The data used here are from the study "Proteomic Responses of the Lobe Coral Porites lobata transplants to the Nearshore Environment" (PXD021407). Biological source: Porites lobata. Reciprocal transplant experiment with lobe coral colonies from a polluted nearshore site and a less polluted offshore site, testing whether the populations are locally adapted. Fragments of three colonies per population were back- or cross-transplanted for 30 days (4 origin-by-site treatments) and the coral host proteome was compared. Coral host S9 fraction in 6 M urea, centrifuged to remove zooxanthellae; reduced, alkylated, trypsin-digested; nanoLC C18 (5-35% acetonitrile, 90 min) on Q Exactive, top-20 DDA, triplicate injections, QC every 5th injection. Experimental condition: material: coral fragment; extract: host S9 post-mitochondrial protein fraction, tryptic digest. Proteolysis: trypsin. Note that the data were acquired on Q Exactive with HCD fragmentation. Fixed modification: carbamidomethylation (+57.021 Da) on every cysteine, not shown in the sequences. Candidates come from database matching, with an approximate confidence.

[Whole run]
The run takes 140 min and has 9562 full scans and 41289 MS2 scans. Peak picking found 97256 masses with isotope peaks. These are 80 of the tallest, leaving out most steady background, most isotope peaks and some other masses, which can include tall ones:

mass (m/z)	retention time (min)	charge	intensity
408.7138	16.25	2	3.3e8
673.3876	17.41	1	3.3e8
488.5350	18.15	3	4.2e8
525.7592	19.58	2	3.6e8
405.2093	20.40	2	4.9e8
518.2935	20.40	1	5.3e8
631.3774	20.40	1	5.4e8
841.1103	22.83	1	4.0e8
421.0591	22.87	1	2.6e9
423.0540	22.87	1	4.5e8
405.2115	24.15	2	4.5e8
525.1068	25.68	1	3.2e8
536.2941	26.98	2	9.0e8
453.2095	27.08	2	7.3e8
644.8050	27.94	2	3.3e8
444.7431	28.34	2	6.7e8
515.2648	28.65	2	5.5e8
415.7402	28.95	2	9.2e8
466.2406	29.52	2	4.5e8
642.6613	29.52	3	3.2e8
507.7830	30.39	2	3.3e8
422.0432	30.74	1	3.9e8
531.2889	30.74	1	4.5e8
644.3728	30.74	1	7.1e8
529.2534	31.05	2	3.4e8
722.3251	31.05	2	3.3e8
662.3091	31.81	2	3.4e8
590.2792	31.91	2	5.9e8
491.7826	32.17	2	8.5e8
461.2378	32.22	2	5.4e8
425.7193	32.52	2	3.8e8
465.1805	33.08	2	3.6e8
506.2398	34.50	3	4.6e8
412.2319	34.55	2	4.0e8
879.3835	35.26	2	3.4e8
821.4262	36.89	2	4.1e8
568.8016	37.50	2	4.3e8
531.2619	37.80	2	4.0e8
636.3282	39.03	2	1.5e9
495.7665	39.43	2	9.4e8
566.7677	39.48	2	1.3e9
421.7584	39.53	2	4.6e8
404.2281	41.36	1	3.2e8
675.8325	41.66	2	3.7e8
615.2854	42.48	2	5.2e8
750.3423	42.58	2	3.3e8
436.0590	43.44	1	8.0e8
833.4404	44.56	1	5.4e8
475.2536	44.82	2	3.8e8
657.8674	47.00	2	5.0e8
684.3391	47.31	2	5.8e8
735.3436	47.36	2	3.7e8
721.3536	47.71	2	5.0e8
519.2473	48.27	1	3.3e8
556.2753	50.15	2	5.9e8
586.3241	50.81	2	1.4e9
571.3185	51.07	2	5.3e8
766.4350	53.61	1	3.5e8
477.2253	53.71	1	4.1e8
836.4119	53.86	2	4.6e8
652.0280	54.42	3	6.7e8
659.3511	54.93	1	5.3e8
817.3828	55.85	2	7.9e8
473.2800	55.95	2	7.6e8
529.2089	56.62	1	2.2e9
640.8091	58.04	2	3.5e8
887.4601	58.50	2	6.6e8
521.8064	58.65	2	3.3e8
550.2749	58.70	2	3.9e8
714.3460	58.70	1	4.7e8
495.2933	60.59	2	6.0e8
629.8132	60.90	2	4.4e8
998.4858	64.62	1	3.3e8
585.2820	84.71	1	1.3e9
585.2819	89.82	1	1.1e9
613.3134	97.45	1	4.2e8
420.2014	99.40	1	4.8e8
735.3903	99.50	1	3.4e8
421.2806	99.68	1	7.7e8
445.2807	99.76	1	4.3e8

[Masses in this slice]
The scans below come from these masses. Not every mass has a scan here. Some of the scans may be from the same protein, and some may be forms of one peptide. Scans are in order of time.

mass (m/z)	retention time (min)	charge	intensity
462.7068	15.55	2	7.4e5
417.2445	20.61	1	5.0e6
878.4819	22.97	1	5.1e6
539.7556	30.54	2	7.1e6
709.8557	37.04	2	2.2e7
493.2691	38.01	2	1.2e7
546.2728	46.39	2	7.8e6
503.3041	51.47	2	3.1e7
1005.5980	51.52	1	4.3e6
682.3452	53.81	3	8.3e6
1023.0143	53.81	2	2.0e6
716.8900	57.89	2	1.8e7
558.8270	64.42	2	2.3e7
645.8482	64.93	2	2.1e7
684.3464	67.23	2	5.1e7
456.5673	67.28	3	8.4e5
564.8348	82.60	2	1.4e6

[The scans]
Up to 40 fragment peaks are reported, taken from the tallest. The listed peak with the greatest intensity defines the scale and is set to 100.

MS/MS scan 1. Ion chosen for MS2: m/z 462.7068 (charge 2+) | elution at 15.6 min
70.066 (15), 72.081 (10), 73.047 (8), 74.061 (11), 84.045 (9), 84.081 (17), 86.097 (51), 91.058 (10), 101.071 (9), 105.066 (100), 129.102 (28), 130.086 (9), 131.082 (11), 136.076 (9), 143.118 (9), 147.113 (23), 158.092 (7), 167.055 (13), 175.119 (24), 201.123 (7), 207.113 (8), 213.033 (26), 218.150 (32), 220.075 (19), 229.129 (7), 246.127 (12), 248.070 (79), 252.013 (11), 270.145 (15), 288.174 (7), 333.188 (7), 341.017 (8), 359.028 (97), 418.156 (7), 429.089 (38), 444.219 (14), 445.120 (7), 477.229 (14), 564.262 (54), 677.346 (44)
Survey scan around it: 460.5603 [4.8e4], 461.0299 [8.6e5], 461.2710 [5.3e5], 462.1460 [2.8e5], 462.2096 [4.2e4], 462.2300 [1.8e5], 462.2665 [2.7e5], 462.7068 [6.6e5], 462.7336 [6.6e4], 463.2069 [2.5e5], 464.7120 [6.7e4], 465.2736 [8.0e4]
Interpretation: SCISGSDAK (prob. 99%)
Source protein: Ig-like domain-containing protein (PLOB_00026981, A0ABN8RY33)
Ion assignments:
70.066 15 none
72.081 10 none
73.047 8 none
74.061 11 none
84.045 9 none
84.081 17 imm K-NH3
86.097 51 imm L/I
91.058 10 none
101.071 9 none
105.066 100 none
129.102 28 y1-H2O
130.086 9 y1-NH3
131.082 11 none
136.076 9 none
143.118 9 none
147.113 23 y1
158.092 7 none
167.055 13 none
175.119 24 none
201.123 7 y2-NH3
207.113 8 none
213.033 26 none
218.150 32 y2
220.075 19 a2
229.129 7 none
246.127 12 none
248.070 79 b2
252.013 11 none
270.145 15 none
288.174 7 none
333.188 7 none
341.017 8 none
359.028 97 none
418.156 7 none
429.089 38 none
444.219 14 none
445.120 7 none
477.229 14 y5
564.262 54 y6
677.346 44 y7

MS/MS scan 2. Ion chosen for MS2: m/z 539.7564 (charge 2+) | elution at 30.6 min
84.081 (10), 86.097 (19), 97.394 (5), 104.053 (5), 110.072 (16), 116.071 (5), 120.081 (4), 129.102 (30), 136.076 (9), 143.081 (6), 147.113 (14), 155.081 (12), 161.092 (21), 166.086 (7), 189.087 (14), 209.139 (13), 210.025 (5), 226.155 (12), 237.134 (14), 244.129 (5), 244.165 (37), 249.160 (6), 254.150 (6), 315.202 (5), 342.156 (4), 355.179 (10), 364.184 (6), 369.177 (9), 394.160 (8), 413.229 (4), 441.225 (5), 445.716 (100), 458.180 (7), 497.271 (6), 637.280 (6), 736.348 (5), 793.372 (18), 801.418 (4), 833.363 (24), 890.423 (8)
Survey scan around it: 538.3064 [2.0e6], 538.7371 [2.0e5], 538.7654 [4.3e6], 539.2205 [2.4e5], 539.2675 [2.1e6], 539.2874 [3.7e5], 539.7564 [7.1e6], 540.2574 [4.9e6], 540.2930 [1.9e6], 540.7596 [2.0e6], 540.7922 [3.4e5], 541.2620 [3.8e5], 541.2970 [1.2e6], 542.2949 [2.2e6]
Interpretation: TSPGVDKPDY (prob. 99%)
Source protein: BHLH domain-containing protein (PLOB_00025337, A0ABN8MWH9)
Ion assignments:
84.081 10 imm K-NH3
86.097 19 none
97.394 5 none
104.053 5 none
110.072 16 none
116.071 5 none
120.081 4 none
129.102 30 none
136.076 9 imm Y
143.081 6 none
147.113 14 none
155.081 12 none
161.092 21 a2
166.086 7 none
189.087 14 b2
209.139 13 none
210.025 5 none
226.155 12 none
237.134 14 none
244.129 5 none
244.165 37 none
249.160 6 none
254.150 6 internal PGV
315.202 5 none
342.156 4 none
355.179 10 none
364.184 6 none
369.177 9 internal PGVD
394.160 8 y3
413.229 4 none
441.225 5 none
445.716 100 y8++
458.180 7 none
497.271 6 internal PGVDK
637.280 6 y5
736.348 5 y6
793.372 18 y7
801.418 4 none
833.363 24 none
890.423 8 y8

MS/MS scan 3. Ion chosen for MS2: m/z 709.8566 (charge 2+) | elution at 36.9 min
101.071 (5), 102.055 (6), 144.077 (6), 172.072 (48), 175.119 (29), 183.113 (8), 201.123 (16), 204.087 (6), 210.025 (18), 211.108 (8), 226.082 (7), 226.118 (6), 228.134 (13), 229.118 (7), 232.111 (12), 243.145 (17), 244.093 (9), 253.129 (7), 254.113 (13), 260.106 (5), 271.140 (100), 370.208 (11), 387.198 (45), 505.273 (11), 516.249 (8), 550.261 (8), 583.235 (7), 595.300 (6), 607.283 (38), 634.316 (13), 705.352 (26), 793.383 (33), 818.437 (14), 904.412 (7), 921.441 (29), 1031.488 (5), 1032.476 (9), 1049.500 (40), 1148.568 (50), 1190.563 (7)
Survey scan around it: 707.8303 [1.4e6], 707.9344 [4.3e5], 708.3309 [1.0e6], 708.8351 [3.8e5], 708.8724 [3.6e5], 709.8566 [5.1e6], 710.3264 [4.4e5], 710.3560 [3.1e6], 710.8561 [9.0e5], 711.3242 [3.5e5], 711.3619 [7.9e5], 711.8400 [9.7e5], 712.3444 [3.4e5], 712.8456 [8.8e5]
Interpretation: NGVVQQSVGYPDR (prob. 99%)
Source protein: Ig-like domain-containing protein (PLOB_00026981, A0ABN8RY33)
Ion assignments:
101.071 5 imm Q
102.055 6 none
144.077 6 a2
172.072 48 b2
175.119 29 y1
183.113 8 none
201.123 16 none
204.087 6 none
210.025 18 none
211.108 8 none
226.082 7 none
226.118 6 none
228.134 13 internal VQ
229.118 7 none
232.111 12 none
243.145 17 a3
244.093 9 none
253.129 7 b3-H2O
254.113 13 b3-NH3
260.106 5 none
271.140 100 b3
370.208 11 b4
387.198 45 y3
505.273 11 none
516.249 8 y9-H2O++
550.261 8 y4
583.235 7 none
595.300 6 none
607.283 38 y5
634.316 13 none
705.352 26 none
793.383 33 y7
818.437 14 none
904.412 7 y8-NH3
921.441 29 y8
1031.488 5 y9-H2O
1032.476 9 y9-NH3
1049.500 40 y9
1148.568 50 y10
1190.563 7 none

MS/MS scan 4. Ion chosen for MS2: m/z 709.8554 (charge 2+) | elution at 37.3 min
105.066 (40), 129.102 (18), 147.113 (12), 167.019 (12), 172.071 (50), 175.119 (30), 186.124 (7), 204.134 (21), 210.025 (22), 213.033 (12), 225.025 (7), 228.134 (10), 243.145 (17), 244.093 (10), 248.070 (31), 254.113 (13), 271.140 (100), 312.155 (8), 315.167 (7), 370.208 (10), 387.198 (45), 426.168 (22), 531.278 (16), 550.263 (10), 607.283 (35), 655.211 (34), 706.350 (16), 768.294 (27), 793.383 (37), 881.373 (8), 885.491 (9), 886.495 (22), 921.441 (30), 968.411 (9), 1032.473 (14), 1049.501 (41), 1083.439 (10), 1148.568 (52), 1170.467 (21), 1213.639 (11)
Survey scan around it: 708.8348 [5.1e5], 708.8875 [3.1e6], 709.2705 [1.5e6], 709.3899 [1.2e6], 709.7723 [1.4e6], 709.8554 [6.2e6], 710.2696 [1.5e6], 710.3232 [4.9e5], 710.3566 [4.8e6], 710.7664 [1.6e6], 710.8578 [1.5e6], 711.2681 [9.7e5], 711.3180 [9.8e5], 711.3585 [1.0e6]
Same precursor as scan 3 and at about the same time. The peaks in common include scan 3's y1, y3, y4, y5, y7, y8, y9 and y10.
Interpretation: NGVVQQSVGYPDR (prob. 99%)
Source protein: Ig-like domain-containing protein (PLOB_00026981, A0ABN8RY33)
Ion assignments:
105.066 40 none
129.102 18 none
147.113 12 none
167.019 12 none
172.071 50 b2
175.119 30 y1
186.124 7 none
204.134 21 none
210.025 22 none
213.033 12 none
225.025 7 none
228.134 10 internal VQ
243.145 17 a3
244.093 10 none
248.070 31 none
254.113 13 b3-NH3
271.140 100 b3
312.155 8 none
315.167 7 internal QSV
370.208 10 b4
387.198 45 y3
426.168 22 none
531.278 16 none
550.263 10 y4
607.283 35 y5
655.211 34 none
706.350 16 y6
768.294 27 none
793.383 37 y7
881.373 8 none
885.491 9 none
886.495 22 none
921.441 30 y8
968.411 9 none
1032.473 14 y9-NH3
1049.501 41 y9
1083.439 10 none
1148.568 52 y10
1170.467 21 none
1213.639 11 none

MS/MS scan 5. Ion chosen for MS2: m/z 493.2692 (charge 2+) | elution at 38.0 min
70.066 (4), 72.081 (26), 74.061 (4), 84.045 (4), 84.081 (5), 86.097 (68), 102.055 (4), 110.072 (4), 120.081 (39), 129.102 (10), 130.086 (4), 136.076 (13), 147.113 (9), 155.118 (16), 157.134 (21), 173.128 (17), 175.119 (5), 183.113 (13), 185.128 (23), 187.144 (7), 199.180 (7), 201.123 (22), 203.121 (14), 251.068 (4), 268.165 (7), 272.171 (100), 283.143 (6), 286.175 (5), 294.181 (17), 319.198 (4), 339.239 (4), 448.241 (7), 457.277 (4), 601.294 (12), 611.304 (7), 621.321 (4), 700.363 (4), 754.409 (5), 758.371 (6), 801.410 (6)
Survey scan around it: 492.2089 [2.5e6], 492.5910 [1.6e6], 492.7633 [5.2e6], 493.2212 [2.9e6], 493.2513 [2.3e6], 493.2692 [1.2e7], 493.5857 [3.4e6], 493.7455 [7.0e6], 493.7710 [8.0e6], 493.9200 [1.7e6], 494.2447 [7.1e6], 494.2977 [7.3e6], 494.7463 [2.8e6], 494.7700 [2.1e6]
Interpretation: LATVDVDPR (prob. 99%)
Source protein: BHLH domain-containing protein (PLOB_00025337, A0ABN8MWH9)
Ion assignments:
70.066 4 imm P
72.081 26 imm V
74.061 4 imm T
84.045 4 none
84.081 5 none
86.097 68 imm L/I
102.055 4 none
110.072 4 none
120.081 39 none
129.102 10 none
130.086 4 none
136.076 13 none
147.113 9 none
155.118 16 none
157.134 21 a2
173.128 17 internal TV-CO
175.119 5 y1
183.113 13 internal TV-H2O
185.128 23 b2
187.144 7 none
199.180 7 none
201.123 22 internal TV
203.121 14 none
251.068 4 none
268.165 7 b3-H2O
272.171 100 y2
283.143 6 none
286.175 5 b3
294.181 17 none
319.198 4 none
339.239 4 none
448.241 7 none
457.277 4 none
601.294 12 y5
611.304 7 none
621.321 4 none
700.363 4 y6
754.409 5 none
758.371 6 none
801.410 6 y7

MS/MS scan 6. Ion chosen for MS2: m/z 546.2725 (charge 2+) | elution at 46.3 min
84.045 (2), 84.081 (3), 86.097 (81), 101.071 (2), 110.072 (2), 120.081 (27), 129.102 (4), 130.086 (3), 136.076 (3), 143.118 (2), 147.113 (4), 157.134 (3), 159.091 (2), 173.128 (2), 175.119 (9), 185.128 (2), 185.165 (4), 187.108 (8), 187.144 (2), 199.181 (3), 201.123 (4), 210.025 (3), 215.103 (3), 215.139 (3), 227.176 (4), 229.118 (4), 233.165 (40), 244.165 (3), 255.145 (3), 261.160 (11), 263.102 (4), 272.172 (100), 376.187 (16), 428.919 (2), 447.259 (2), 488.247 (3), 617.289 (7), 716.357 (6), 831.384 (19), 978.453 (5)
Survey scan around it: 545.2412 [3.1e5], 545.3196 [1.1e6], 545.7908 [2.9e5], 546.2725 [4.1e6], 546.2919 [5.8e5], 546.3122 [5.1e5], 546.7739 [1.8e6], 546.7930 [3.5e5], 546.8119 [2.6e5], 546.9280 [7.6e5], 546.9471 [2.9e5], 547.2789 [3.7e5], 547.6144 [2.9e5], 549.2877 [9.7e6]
Interpretation: IFDVETDPR (prob. 99%)
Source protein: BHLH domain-containing protein (PLOB_00025337, A0ABN8MWH9)
Ion assignments:
84.045 2 imm E-H2O
84.081 3 none
86.097 81 imm L/I
101.071 2 none
110.072 2 none
120.081 27 imm F
129.102 4 none
130.086 3 none
136.076 3 none
143.118 2 none
147.113 4 none
157.134 3 none
159.091 2 none
173.128 2 none
175.119 9 y1
185.128 2 none
185.165 4 none
187.108 8 internal DV-CO
187.144 2 none
199.181 3 none
201.123 4 internal VE-CO
210.025 3 none
215.103 3 internal DV
215.139 3 none
227.176 4 none
229.118 4 internal VE
233.165 40 a2
244.165 3 none
255.145 3 y2-NH3
261.160 11 b2
263.102 4 internal FD
272.172 100 y2
376.187 16 b3
428.919 2 none
447.259 2 none
488.247 3 y4
617.289 7 y5
716.357 6 y6
831.384 19 y7
978.453 5 y8

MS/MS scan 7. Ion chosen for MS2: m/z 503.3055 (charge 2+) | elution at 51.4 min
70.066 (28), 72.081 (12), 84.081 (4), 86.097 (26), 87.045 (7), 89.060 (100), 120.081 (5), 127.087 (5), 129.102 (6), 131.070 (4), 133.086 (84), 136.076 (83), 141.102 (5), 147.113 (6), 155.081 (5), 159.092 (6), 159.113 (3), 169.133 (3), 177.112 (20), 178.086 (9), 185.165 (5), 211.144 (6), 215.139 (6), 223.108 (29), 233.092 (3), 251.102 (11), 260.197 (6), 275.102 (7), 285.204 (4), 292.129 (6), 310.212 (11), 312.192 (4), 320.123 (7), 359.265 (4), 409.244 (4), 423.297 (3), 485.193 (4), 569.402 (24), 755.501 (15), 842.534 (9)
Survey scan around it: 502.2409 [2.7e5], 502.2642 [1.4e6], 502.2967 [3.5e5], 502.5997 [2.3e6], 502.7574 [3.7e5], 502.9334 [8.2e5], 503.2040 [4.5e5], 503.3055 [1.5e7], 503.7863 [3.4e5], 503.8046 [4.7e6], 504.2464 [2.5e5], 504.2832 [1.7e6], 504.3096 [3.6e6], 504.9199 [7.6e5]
Interpretation: YSSVPLVIK (prob. 99%)
Source protein: Ig-like domain-containing protein (PLOB_00026981, A0ABN8RY33)
Ion assignments:
70.066 28 imm P
72.081 12 imm V
84.081 4 imm K-NH3
86.097 26 imm L/I
87.045 7 none
89.060 100 none
120.081 5 none
127.087 5 none
129.102 6 y1-H2O
131.070 4 none
133.086 84 none
136.076 83 imm Y
141.102 5 none
147.113 6 y1
155.081 5 none
159.092 6 none
159.113 3 none
169.133 3 none
177.112 20 none
178.086 9 none
185.165 5 none
211.144 6 internal PL
215.139 6 none
223.108 29 a2
233.092 3 b2-H2O
251.102 11 b2
260.197 6 y2
275.102 7 none
285.204 4 y5++
292.129 6 none
310.212 11 internal VPL
312.192 4 none
320.123 7 b3-H2O
359.265 4 y3
409.244 4 none
423.297 3 internal PLVI
485.193 4 none
569.402 24 y5
755.501 15 y7
842.534 9 y8

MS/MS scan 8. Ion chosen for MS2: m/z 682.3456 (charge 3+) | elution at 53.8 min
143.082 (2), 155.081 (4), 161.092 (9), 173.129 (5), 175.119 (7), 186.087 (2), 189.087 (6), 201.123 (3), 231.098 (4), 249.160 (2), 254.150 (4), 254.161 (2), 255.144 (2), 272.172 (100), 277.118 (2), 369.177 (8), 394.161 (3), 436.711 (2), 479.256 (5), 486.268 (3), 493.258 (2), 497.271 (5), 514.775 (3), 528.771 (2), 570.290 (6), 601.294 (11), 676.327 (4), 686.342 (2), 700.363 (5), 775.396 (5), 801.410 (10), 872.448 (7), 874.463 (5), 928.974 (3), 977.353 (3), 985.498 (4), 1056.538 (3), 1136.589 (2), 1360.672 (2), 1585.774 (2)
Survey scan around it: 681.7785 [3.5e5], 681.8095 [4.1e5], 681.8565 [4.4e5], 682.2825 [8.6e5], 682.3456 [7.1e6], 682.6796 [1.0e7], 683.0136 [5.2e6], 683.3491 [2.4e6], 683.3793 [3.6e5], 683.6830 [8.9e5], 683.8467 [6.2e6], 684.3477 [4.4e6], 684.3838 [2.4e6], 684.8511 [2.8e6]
Against scan 2, this peptide measures about 966.52 Da heavier. Shared peaks include that scan's b2. Moved by the same mass, divided by the ion's charge: that scan's y3 to 1360.672 (y12 here), y8++ to 928.974 (y17++ here).
Interpretation: TSPGVDKPDYLATVDVDPR (prob. 99%)
Source protein: BHLH domain-containing protein (PLOB_00025337, A0ABN8MWH9)
Ion assignments:
143.082 2 none
155.081 4 internal PG
161.092 9 a2
173.129 5 internal TV-CO
175.119 7 y1
186.087 2 none
189.087 6 b2
201.123 3 internal TV
231.098 4 none
249.160 2 none
254.150 4 internal PGV
254.161 2 y2-H2O
255.144 2 y2-NH3
272.172 100 y2
277.118 2 none
369.177 8 internal PGVD
394.161 3 none
436.711 2 none
479.256 5 none
486.268 3 y4
493.258 2 none
497.271 5 internal PGVDK
514.775 3 none
528.771 2 none
570.290 6 none
601.294 11 y5
676.327 4 none
686.342 2 none
700.363 5 y6
775.396 5 none
801.410 10 y7
872.448 7 y8
874.463 5 none
928.974 3 y17++
977.353 3 none
985.498 4 none
1056.538 3 none
1136.589 2 none
1360.672 2 y12
1585.774 2 y14-H2O

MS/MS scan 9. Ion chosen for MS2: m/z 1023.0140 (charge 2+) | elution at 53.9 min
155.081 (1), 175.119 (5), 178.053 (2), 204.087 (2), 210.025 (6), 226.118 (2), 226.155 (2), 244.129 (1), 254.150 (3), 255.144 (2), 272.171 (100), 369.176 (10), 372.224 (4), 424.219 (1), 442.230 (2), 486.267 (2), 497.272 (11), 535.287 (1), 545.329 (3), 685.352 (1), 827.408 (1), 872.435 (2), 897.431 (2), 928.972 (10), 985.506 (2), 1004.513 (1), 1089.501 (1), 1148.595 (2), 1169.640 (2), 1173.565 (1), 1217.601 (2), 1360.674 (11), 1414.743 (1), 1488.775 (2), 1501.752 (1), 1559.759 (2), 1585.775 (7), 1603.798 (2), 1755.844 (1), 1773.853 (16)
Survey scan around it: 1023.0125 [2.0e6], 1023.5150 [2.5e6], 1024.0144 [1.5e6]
The same neutral mass as scan 8, in a different charge state and at about the same time. Shared peaks include scan 8's y1, y2, y4, y12 and y17++.
Interpretation: TSPGVDKPDYLATVDVDPR (prob. 99%)
Source protein: BHLH domain-containing protein (PLOB_00025337, A0ABN8MWH9)
Ion assignments:
155.081 1 internal PG
175.119 5 y1
178.053 2 none
204.087 2 none
210.025 6 none
226.118 2 none
226.155 2 internal KP
244.129 1 internal DK
254.150 3 internal PGV
255.144 2 y2-NH3
272.171 100 y2
369.176 10 internal PGVD
372.224 4 none
424.219 1 b5-H2O
442.230 2 b5
486.267 2 y4
497.272 11 internal PGVDK
535.287 1 none
545.329 3 none
685.352 1 b7
827.408 1 none
872.435 2 none
897.431 2 b9
928.972 10 y17++
985.506 2 none
1004.513 1 none
1089.501 1 none
1148.595 2 y10
1169.640 2 none
1173.565 1 none
1217.601 2 none
1360.674 11 y12
1414.743 1 none
1488.775 2 y13
1501.752 1 none
1559.759 2 b15
1585.775 7 y14-H2O
1603.798 2 y14
1755.844 1 b17-H2O
1773.853 16 b17

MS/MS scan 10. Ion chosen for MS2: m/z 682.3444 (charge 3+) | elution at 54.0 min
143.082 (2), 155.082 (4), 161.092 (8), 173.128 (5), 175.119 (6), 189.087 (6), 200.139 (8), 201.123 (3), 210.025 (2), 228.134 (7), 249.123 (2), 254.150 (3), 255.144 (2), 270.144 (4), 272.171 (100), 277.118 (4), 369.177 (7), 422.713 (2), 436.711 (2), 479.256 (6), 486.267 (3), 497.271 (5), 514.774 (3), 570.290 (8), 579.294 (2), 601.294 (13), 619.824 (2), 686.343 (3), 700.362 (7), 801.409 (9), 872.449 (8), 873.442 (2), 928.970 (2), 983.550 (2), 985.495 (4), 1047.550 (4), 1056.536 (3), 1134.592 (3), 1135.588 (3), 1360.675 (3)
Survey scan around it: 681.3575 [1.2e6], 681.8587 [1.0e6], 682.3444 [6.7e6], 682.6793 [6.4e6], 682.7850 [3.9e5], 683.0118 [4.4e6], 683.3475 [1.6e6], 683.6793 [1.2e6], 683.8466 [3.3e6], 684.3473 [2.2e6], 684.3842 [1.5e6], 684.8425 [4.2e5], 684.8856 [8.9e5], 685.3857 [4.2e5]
The same neutral mass as scan 9, in a different charge state and at about the same time. The peaks in common include scan 9's y1, y2, y4, y12 and y17++.
Interpretation: TSPGVDKPDYLATVDVDPR (prob. 99%)
Source protein: BHLH domain-containing protein (PLOB_00025337, A0ABN8MWH9)
Ion assignments:
143.082 2 none
155.082 4 internal PG
161.092 8 a2
173.128 5 internal TV-CO
175.119 6 y1
189.087 6 b2
200.139 8 none
201.123 3 internal TV
210.025 2 none
228.134 7 none
249.123 2 none
254.150 3 internal PGV
255.144 2 y2-NH3
270.144 4 none
272.171 100 y2
277.118 4 none
369.177 7 internal PGVD
422.713 2 none
436.711 2 none
479.256 6 none
486.267 3 y4
497.271 5 internal PGVDK
514.774 3 none
570.290 8 none
579.294 2 none
601.294 13 y5
619.824 2 none
686.343 3 none
700.362 7 y6
801.409 9 y7
872.449 8 y8
873.442 2 none
928.970 2 y17++
983.550 2 none
985.495 4 none
1047.550 4 none
1056.536 3 none
1134.592 3 none
1135.588 3 none
1360.675 3 y12

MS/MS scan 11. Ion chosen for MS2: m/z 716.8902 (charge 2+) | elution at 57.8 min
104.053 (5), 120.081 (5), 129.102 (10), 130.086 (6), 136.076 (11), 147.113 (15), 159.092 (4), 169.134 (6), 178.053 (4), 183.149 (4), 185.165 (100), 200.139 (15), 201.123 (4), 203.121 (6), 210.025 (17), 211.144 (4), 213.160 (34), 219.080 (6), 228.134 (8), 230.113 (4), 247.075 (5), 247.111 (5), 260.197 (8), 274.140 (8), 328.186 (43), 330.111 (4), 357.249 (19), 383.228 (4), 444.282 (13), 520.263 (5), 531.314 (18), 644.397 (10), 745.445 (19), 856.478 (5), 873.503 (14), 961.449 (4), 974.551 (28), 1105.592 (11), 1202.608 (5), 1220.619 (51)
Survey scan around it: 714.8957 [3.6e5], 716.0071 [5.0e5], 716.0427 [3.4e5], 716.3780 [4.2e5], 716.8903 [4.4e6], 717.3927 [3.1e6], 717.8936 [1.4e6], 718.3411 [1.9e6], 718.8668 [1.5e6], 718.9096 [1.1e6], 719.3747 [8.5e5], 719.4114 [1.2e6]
Interpretation: LVDMTQTISSPLK (prob. 99%)
Source protein: Ig-like domain-containing protein (PLOB_00026981, A0ABN8RY33)
Ion assignments:
104.053 5 imm M
120.081 5 none
129.102 10 y1-H2O
130.086 6 y1-NH3
136.076 11 none
147.113 15 y1
159.092 4 none
169.134 6 none
178.053 4 none
183.149 4 internal PL-CO
185.165 100 a2
200.139 15 none
201.123 4 internal IS
203.121 6 none
210.025 17 none
211.144 4 internal PL
213.160 34 b2
219.080 6 internal DM-CO
228.134 8 none
230.113 4 internal TQ
247.075 5 internal DM
247.111 5 none
260.197 8 y2
274.140 8 none
328.186 43 b3
330.111 4 none
357.249 19 y3
383.228 4 none
444.282 13 y4
520.263 5 none
531.314 18 y5
644.397 10 y6
745.445 19 y7
856.478 5 y8-NH3
873.503 14 y8
961.449 4 none
974.551 28 y9
1105.592 11 y10
1202.608 5 y11-H2O
1220.619 51 y11

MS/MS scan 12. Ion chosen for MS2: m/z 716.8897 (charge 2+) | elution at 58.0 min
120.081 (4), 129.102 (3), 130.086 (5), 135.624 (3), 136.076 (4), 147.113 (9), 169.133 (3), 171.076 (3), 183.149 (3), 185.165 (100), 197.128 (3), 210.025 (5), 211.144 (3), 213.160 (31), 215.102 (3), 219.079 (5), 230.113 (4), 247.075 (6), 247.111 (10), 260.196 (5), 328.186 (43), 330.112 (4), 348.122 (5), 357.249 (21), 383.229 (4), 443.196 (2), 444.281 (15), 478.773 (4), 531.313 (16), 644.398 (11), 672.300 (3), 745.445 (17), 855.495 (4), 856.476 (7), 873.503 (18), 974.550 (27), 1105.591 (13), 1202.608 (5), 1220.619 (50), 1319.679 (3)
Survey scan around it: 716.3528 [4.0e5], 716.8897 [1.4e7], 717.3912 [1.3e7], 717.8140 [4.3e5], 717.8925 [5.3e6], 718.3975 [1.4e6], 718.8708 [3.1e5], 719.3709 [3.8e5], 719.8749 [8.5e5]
Same precursor as scan 11 and at about the same time. Shared peaks include that scan's y4, y5, y6, y7, y8, y9, y10 and y11.
Interpretation: LVDMTQTISSPLK (prob. 99%)
Source protein: Ig-like domain-containing protein (PLOB_00026981, A0ABN8RY33)
Ion assignments:
120.081 4 none
129.102 3 y1-H2O
130.086 5 y1-NH3
135.624 3 none
136.076 4 none
147.113 9 y1
169.133 3 none
171.076 3 none
183.149 3 internal PL-CO
185.165 100 a2
197.128 3 none
210.025 5 none
211.144 3 internal PL
213.160 31 b2
215.102 3 internal VD
219.079 5 internal DM-CO
230.113 4 internal TQ
247.075 6 internal DM
247.111 10 none
260.196 5 y2
328.186 43 b3
330.112 4 internal DMT-H2O
348.122 5 internal DMT
357.249 21 y3
383.229 4 none
443.196 2 none
444.281 15 y4
478.773 4 y9-H2O++
531.313 16 y5
644.398 11 y6
672.300 3 none
745.445 17 y7
855.495 4 y8-H2O
856.476 7 y8-NH3
873.503 18 y8
974.550 27 y9
1105.591 13 y10
1202.608 5 y11-H2O
1220.619 50 y11
1319.679 3 y12

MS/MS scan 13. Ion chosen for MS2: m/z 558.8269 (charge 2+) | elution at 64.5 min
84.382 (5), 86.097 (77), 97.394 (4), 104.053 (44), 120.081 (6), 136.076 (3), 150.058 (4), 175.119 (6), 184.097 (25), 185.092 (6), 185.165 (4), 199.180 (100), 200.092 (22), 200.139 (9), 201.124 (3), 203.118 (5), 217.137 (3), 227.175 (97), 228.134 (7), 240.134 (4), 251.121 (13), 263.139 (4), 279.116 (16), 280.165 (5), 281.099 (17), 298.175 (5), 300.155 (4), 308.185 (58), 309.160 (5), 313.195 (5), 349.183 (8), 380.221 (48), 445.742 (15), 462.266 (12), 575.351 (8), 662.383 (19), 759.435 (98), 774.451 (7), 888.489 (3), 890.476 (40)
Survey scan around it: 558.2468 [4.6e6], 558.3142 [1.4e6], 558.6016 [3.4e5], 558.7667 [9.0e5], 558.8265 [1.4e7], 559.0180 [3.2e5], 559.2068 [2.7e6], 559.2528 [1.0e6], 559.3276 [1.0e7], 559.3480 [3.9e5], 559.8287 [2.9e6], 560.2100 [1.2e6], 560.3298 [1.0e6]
Interpretation: LIMPSLISSR (prob. 99%)
Source protein: BHLH domain-containing protein (PLOB_00025337, A0ABN8MWH9)
Ion assignments:
84.382 5 none
86.097 77 imm L/I
97.394 4 none
104.053 44 imm M
120.081 6 none
136.076 3 none
150.058 4 none
175.119 6 y1
184.097 25 none
185.092 6 internal PS
185.165 4 none
199.180 100 a2
200.092 22 none
200.139 9 none
201.124 3 internal SL
203.118 5 none
217.137 3 none
227.175 97 b2
228.134 7 none
240.134 4 none
251.121 13 none
263.139 4 none
279.116 16 none
280.165 5 internal PSL-H2O
281.099 17 none
298.175 5 internal PSL
300.155 4 none
308.185 58 none
309.160 5 none
313.195 5 none
349.183 8 y3
380.221 48 y7++
445.742 15 y8++
462.266 12 y4
575.351 8 y5
662.383 19 y6
759.435 98 y7
774.451 7 none
888.489 3 none
890.476 40 y8

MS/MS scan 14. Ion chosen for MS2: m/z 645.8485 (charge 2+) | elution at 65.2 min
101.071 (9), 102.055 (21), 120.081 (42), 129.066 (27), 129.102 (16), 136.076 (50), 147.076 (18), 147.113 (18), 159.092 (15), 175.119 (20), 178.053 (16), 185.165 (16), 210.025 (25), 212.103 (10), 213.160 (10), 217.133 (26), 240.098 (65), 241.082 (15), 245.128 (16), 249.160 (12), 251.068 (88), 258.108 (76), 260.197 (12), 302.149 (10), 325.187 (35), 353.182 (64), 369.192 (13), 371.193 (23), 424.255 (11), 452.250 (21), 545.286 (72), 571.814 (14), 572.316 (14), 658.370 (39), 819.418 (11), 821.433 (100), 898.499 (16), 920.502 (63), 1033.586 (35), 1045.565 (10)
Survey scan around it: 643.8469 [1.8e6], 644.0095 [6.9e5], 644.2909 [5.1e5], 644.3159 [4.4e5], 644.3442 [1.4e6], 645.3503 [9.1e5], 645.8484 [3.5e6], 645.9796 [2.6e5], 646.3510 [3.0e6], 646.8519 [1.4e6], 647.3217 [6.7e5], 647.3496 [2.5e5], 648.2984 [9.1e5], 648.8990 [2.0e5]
Interpretation: EQIVYLPCIR (prob. 99%)
Source protein: BHLH domain-containing protein (PLOB_00025337, A0ABN8MWH9)
Ion assignments:
101.071 9 imm Q
102.055 21 a1
120.081 42 none
129.066 27 none
129.102 16 none
136.076 50 imm Y
147.076 18 none
147.113 18 none
159.092 15 none
175.119 20 y1
178.053 16 none
185.165 16 internal IV-CO
210.025 25 none
212.103 10 none
213.160 10 internal IV
217.133 26 none
240.098 65 b2-H2O
241.082 15 b2-NH3
245.128 16 none
249.160 12 none
251.068 88 none
258.108 76 b2
260.197 12 none
302.149 10 none
325.187 35 none
353.182 64 b3-H2O
369.192 13 none
371.193 23 b3
424.255 11 none
452.250 21 b4-H2O
545.286 72 y4
571.814 14 none
572.316 14 none
658.370 39 y5
819.418 11 none
821.433 100 y6
898.499 16 none
920.502 63 y7
1033.586 35 y8
1045.565 10 none

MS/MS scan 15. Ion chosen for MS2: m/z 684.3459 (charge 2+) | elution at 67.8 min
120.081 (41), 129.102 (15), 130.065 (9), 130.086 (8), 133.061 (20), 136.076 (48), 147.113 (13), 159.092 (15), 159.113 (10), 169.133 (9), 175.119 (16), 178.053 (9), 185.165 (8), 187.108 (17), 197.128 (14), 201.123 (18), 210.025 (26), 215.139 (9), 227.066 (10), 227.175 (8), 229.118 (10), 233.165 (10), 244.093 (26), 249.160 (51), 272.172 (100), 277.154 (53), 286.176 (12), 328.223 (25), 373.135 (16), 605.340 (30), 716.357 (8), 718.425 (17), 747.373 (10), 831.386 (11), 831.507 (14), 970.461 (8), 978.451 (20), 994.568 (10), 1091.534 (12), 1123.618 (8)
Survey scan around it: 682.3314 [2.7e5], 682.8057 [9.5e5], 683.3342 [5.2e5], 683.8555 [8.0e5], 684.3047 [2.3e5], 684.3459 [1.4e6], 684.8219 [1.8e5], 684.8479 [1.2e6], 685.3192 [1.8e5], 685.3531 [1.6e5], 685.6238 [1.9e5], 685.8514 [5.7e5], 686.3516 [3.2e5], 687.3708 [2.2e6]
Compared with scan 6, this peptide measures about 276.15 Da heavier. Recurring here: that scan's y1, y2, y6, y7 and y8.
Interpretation: IYIFDVETDPR (prob. 99%)
Source protein: BHLH domain-containing protein (PLOB_00025337, A0ABN8MWH9)
Ion assignments:
120.081 41 imm F
129.102 15 none
130.065 9 none
130.086 8 none
133.061 20 none
136.076 48 imm Y
147.113 13 none
159.092 15 none
159.113 10 none
169.133 9 none
175.119 16 y1
178.053 9 none
185.165 8 none
187.108 17 none
197.128 14 none
201.123 18 internal VE-CO
210.025 26 none
215.139 9 none
227.066 10 none
227.175 8 none
229.118 10 internal VE
233.165 10 none
244.093 26 none
249.160 51 a2
272.172 100 y2
277.154 53 b2
286.176 12 none
328.223 25 none
373.135 16 none
605.340 30 none
716.357 8 y6
718.425 17 none
747.373 10 none
831.386 11 y7
831.507 14 none
970.461 8 none
978.451 20 y8
994.568 10 none
1091.534 12 y9
1123.618 8 none

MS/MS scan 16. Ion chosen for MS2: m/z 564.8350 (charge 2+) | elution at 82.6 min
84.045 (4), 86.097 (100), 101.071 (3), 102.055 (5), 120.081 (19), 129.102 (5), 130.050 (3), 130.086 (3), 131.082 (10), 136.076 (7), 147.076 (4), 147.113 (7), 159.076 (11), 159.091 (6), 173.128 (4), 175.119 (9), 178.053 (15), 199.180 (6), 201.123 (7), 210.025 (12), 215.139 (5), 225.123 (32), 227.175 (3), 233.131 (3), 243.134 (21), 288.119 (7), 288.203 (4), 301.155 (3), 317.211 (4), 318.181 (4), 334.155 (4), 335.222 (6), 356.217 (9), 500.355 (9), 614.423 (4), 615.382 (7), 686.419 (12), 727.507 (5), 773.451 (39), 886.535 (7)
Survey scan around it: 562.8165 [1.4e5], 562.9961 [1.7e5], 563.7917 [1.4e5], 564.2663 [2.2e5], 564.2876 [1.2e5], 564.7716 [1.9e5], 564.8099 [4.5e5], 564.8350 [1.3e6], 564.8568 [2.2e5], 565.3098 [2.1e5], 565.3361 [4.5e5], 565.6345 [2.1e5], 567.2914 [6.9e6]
Interpretation: [+42.0106]-SLLSADVILR (prob. 99%)
Source protein: L-serine ammonia-lyase (PLOB_00017176, A0ABN8RD43)
Ion assignments:
84.045 4 none
86.097 100 imm L/I
101.071 3 none
102.055 5 a1
120.081 19 none
129.102 5 none
130.050 3 b1
130.086 3 none
131.082 10 internal SA-CO
136.076 7 none
147.076 4 none
147.113 7 none
159.076 11 internal SA
159.091 6 none
173.128 4 internal LS-CO
175.119 9 y1
178.053 15 none
199.180 6 internal LL-CO
201.123 7 internal LS
210.025 12 none
215.139 5 a2
225.123 32 b2-H2O
227.175 3 internal LL
233.131 3 none
243.134 21 b2
288.119 7 none
288.203 4 y2
301.155 3 none
317.211 4 none
318.181 4 none
334.155 4 none
335.222 6 none
356.217 9 b3
500.355 9 y4
614.423 4 none
615.382 7 y5
686.419 12 y6
727.507 5 none
773.451 39 y7
886.535 7 y8

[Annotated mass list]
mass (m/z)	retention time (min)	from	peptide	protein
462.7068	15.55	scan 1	SCISGSDAK	Ig-like domain-containing protein (A0ABN8RY33)
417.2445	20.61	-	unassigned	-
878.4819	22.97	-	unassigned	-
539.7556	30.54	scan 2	TSPGVDKPDY	BHLH domain-containing protein (A0ABN8MWH9)
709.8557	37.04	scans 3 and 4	NGVVQQSVGYPDR	Ig-like domain-containing protein (A0ABN8RY33)
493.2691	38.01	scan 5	LATVDVDPR	BHLH domain-containing protein (A0ABN8MWH9)
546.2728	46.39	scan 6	IFDVETDPR	BHLH domain-containing protein (A0ABN8MWH9)
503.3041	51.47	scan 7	YSSVPLVIK	Ig-like domain-containing protein (A0ABN8RY33)
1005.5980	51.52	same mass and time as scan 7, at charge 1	YSSVPLVIK	Ig-like domain-containing protein (A0ABN8RY33)
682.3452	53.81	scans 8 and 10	TSPGVDKPDYLATVDVDPR	BHLH domain-containing protein (A0ABN8MWH9)
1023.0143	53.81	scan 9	TSPGVDKPDYLATVDVDPR	BHLH domain-containing protein (A0ABN8MWH9)
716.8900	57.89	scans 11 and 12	LVDMTQTISSPLK	Ig-like domain-containing protein (A0ABN8RY33)
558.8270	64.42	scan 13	LIMPSLISSR	BHLH domain-containing protein (A0ABN8MWH9)
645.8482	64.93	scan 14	EQIVYLPCIR	BHLH domain-containing protein (A0ABN8MWH9)
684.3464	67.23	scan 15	IYIFDVETDPR	BHLH domain-containing protein (A0ABN8MWH9)
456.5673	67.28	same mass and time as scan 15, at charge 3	IYIFDVETDPR	BHLH domain-containing protein (A0ABN8MWH9)
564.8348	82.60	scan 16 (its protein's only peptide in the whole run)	[+42.0106]-SLLSADVILR	L-serine ammonia-lyase (A0ABN8RD43) (rests on one peptide)

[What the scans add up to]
- Scans 1, 3, 4, 7, 11 and 12: 4 peptides of Ig-like domain-containing protein (PLOB_00026981, A0ABN8RY33). These scans cover residues 235-243, 511-532 and 686-698 of its 807 residues.
- Scans 2, 5, 6, 8, 9, 10, 13, 14 and 15: 7 peptides of BHLH domain-containing protein (PLOB_00025337, A0ABN8MWH9). These scans cover residues 717-745 and 787-807 of its 1172 residues.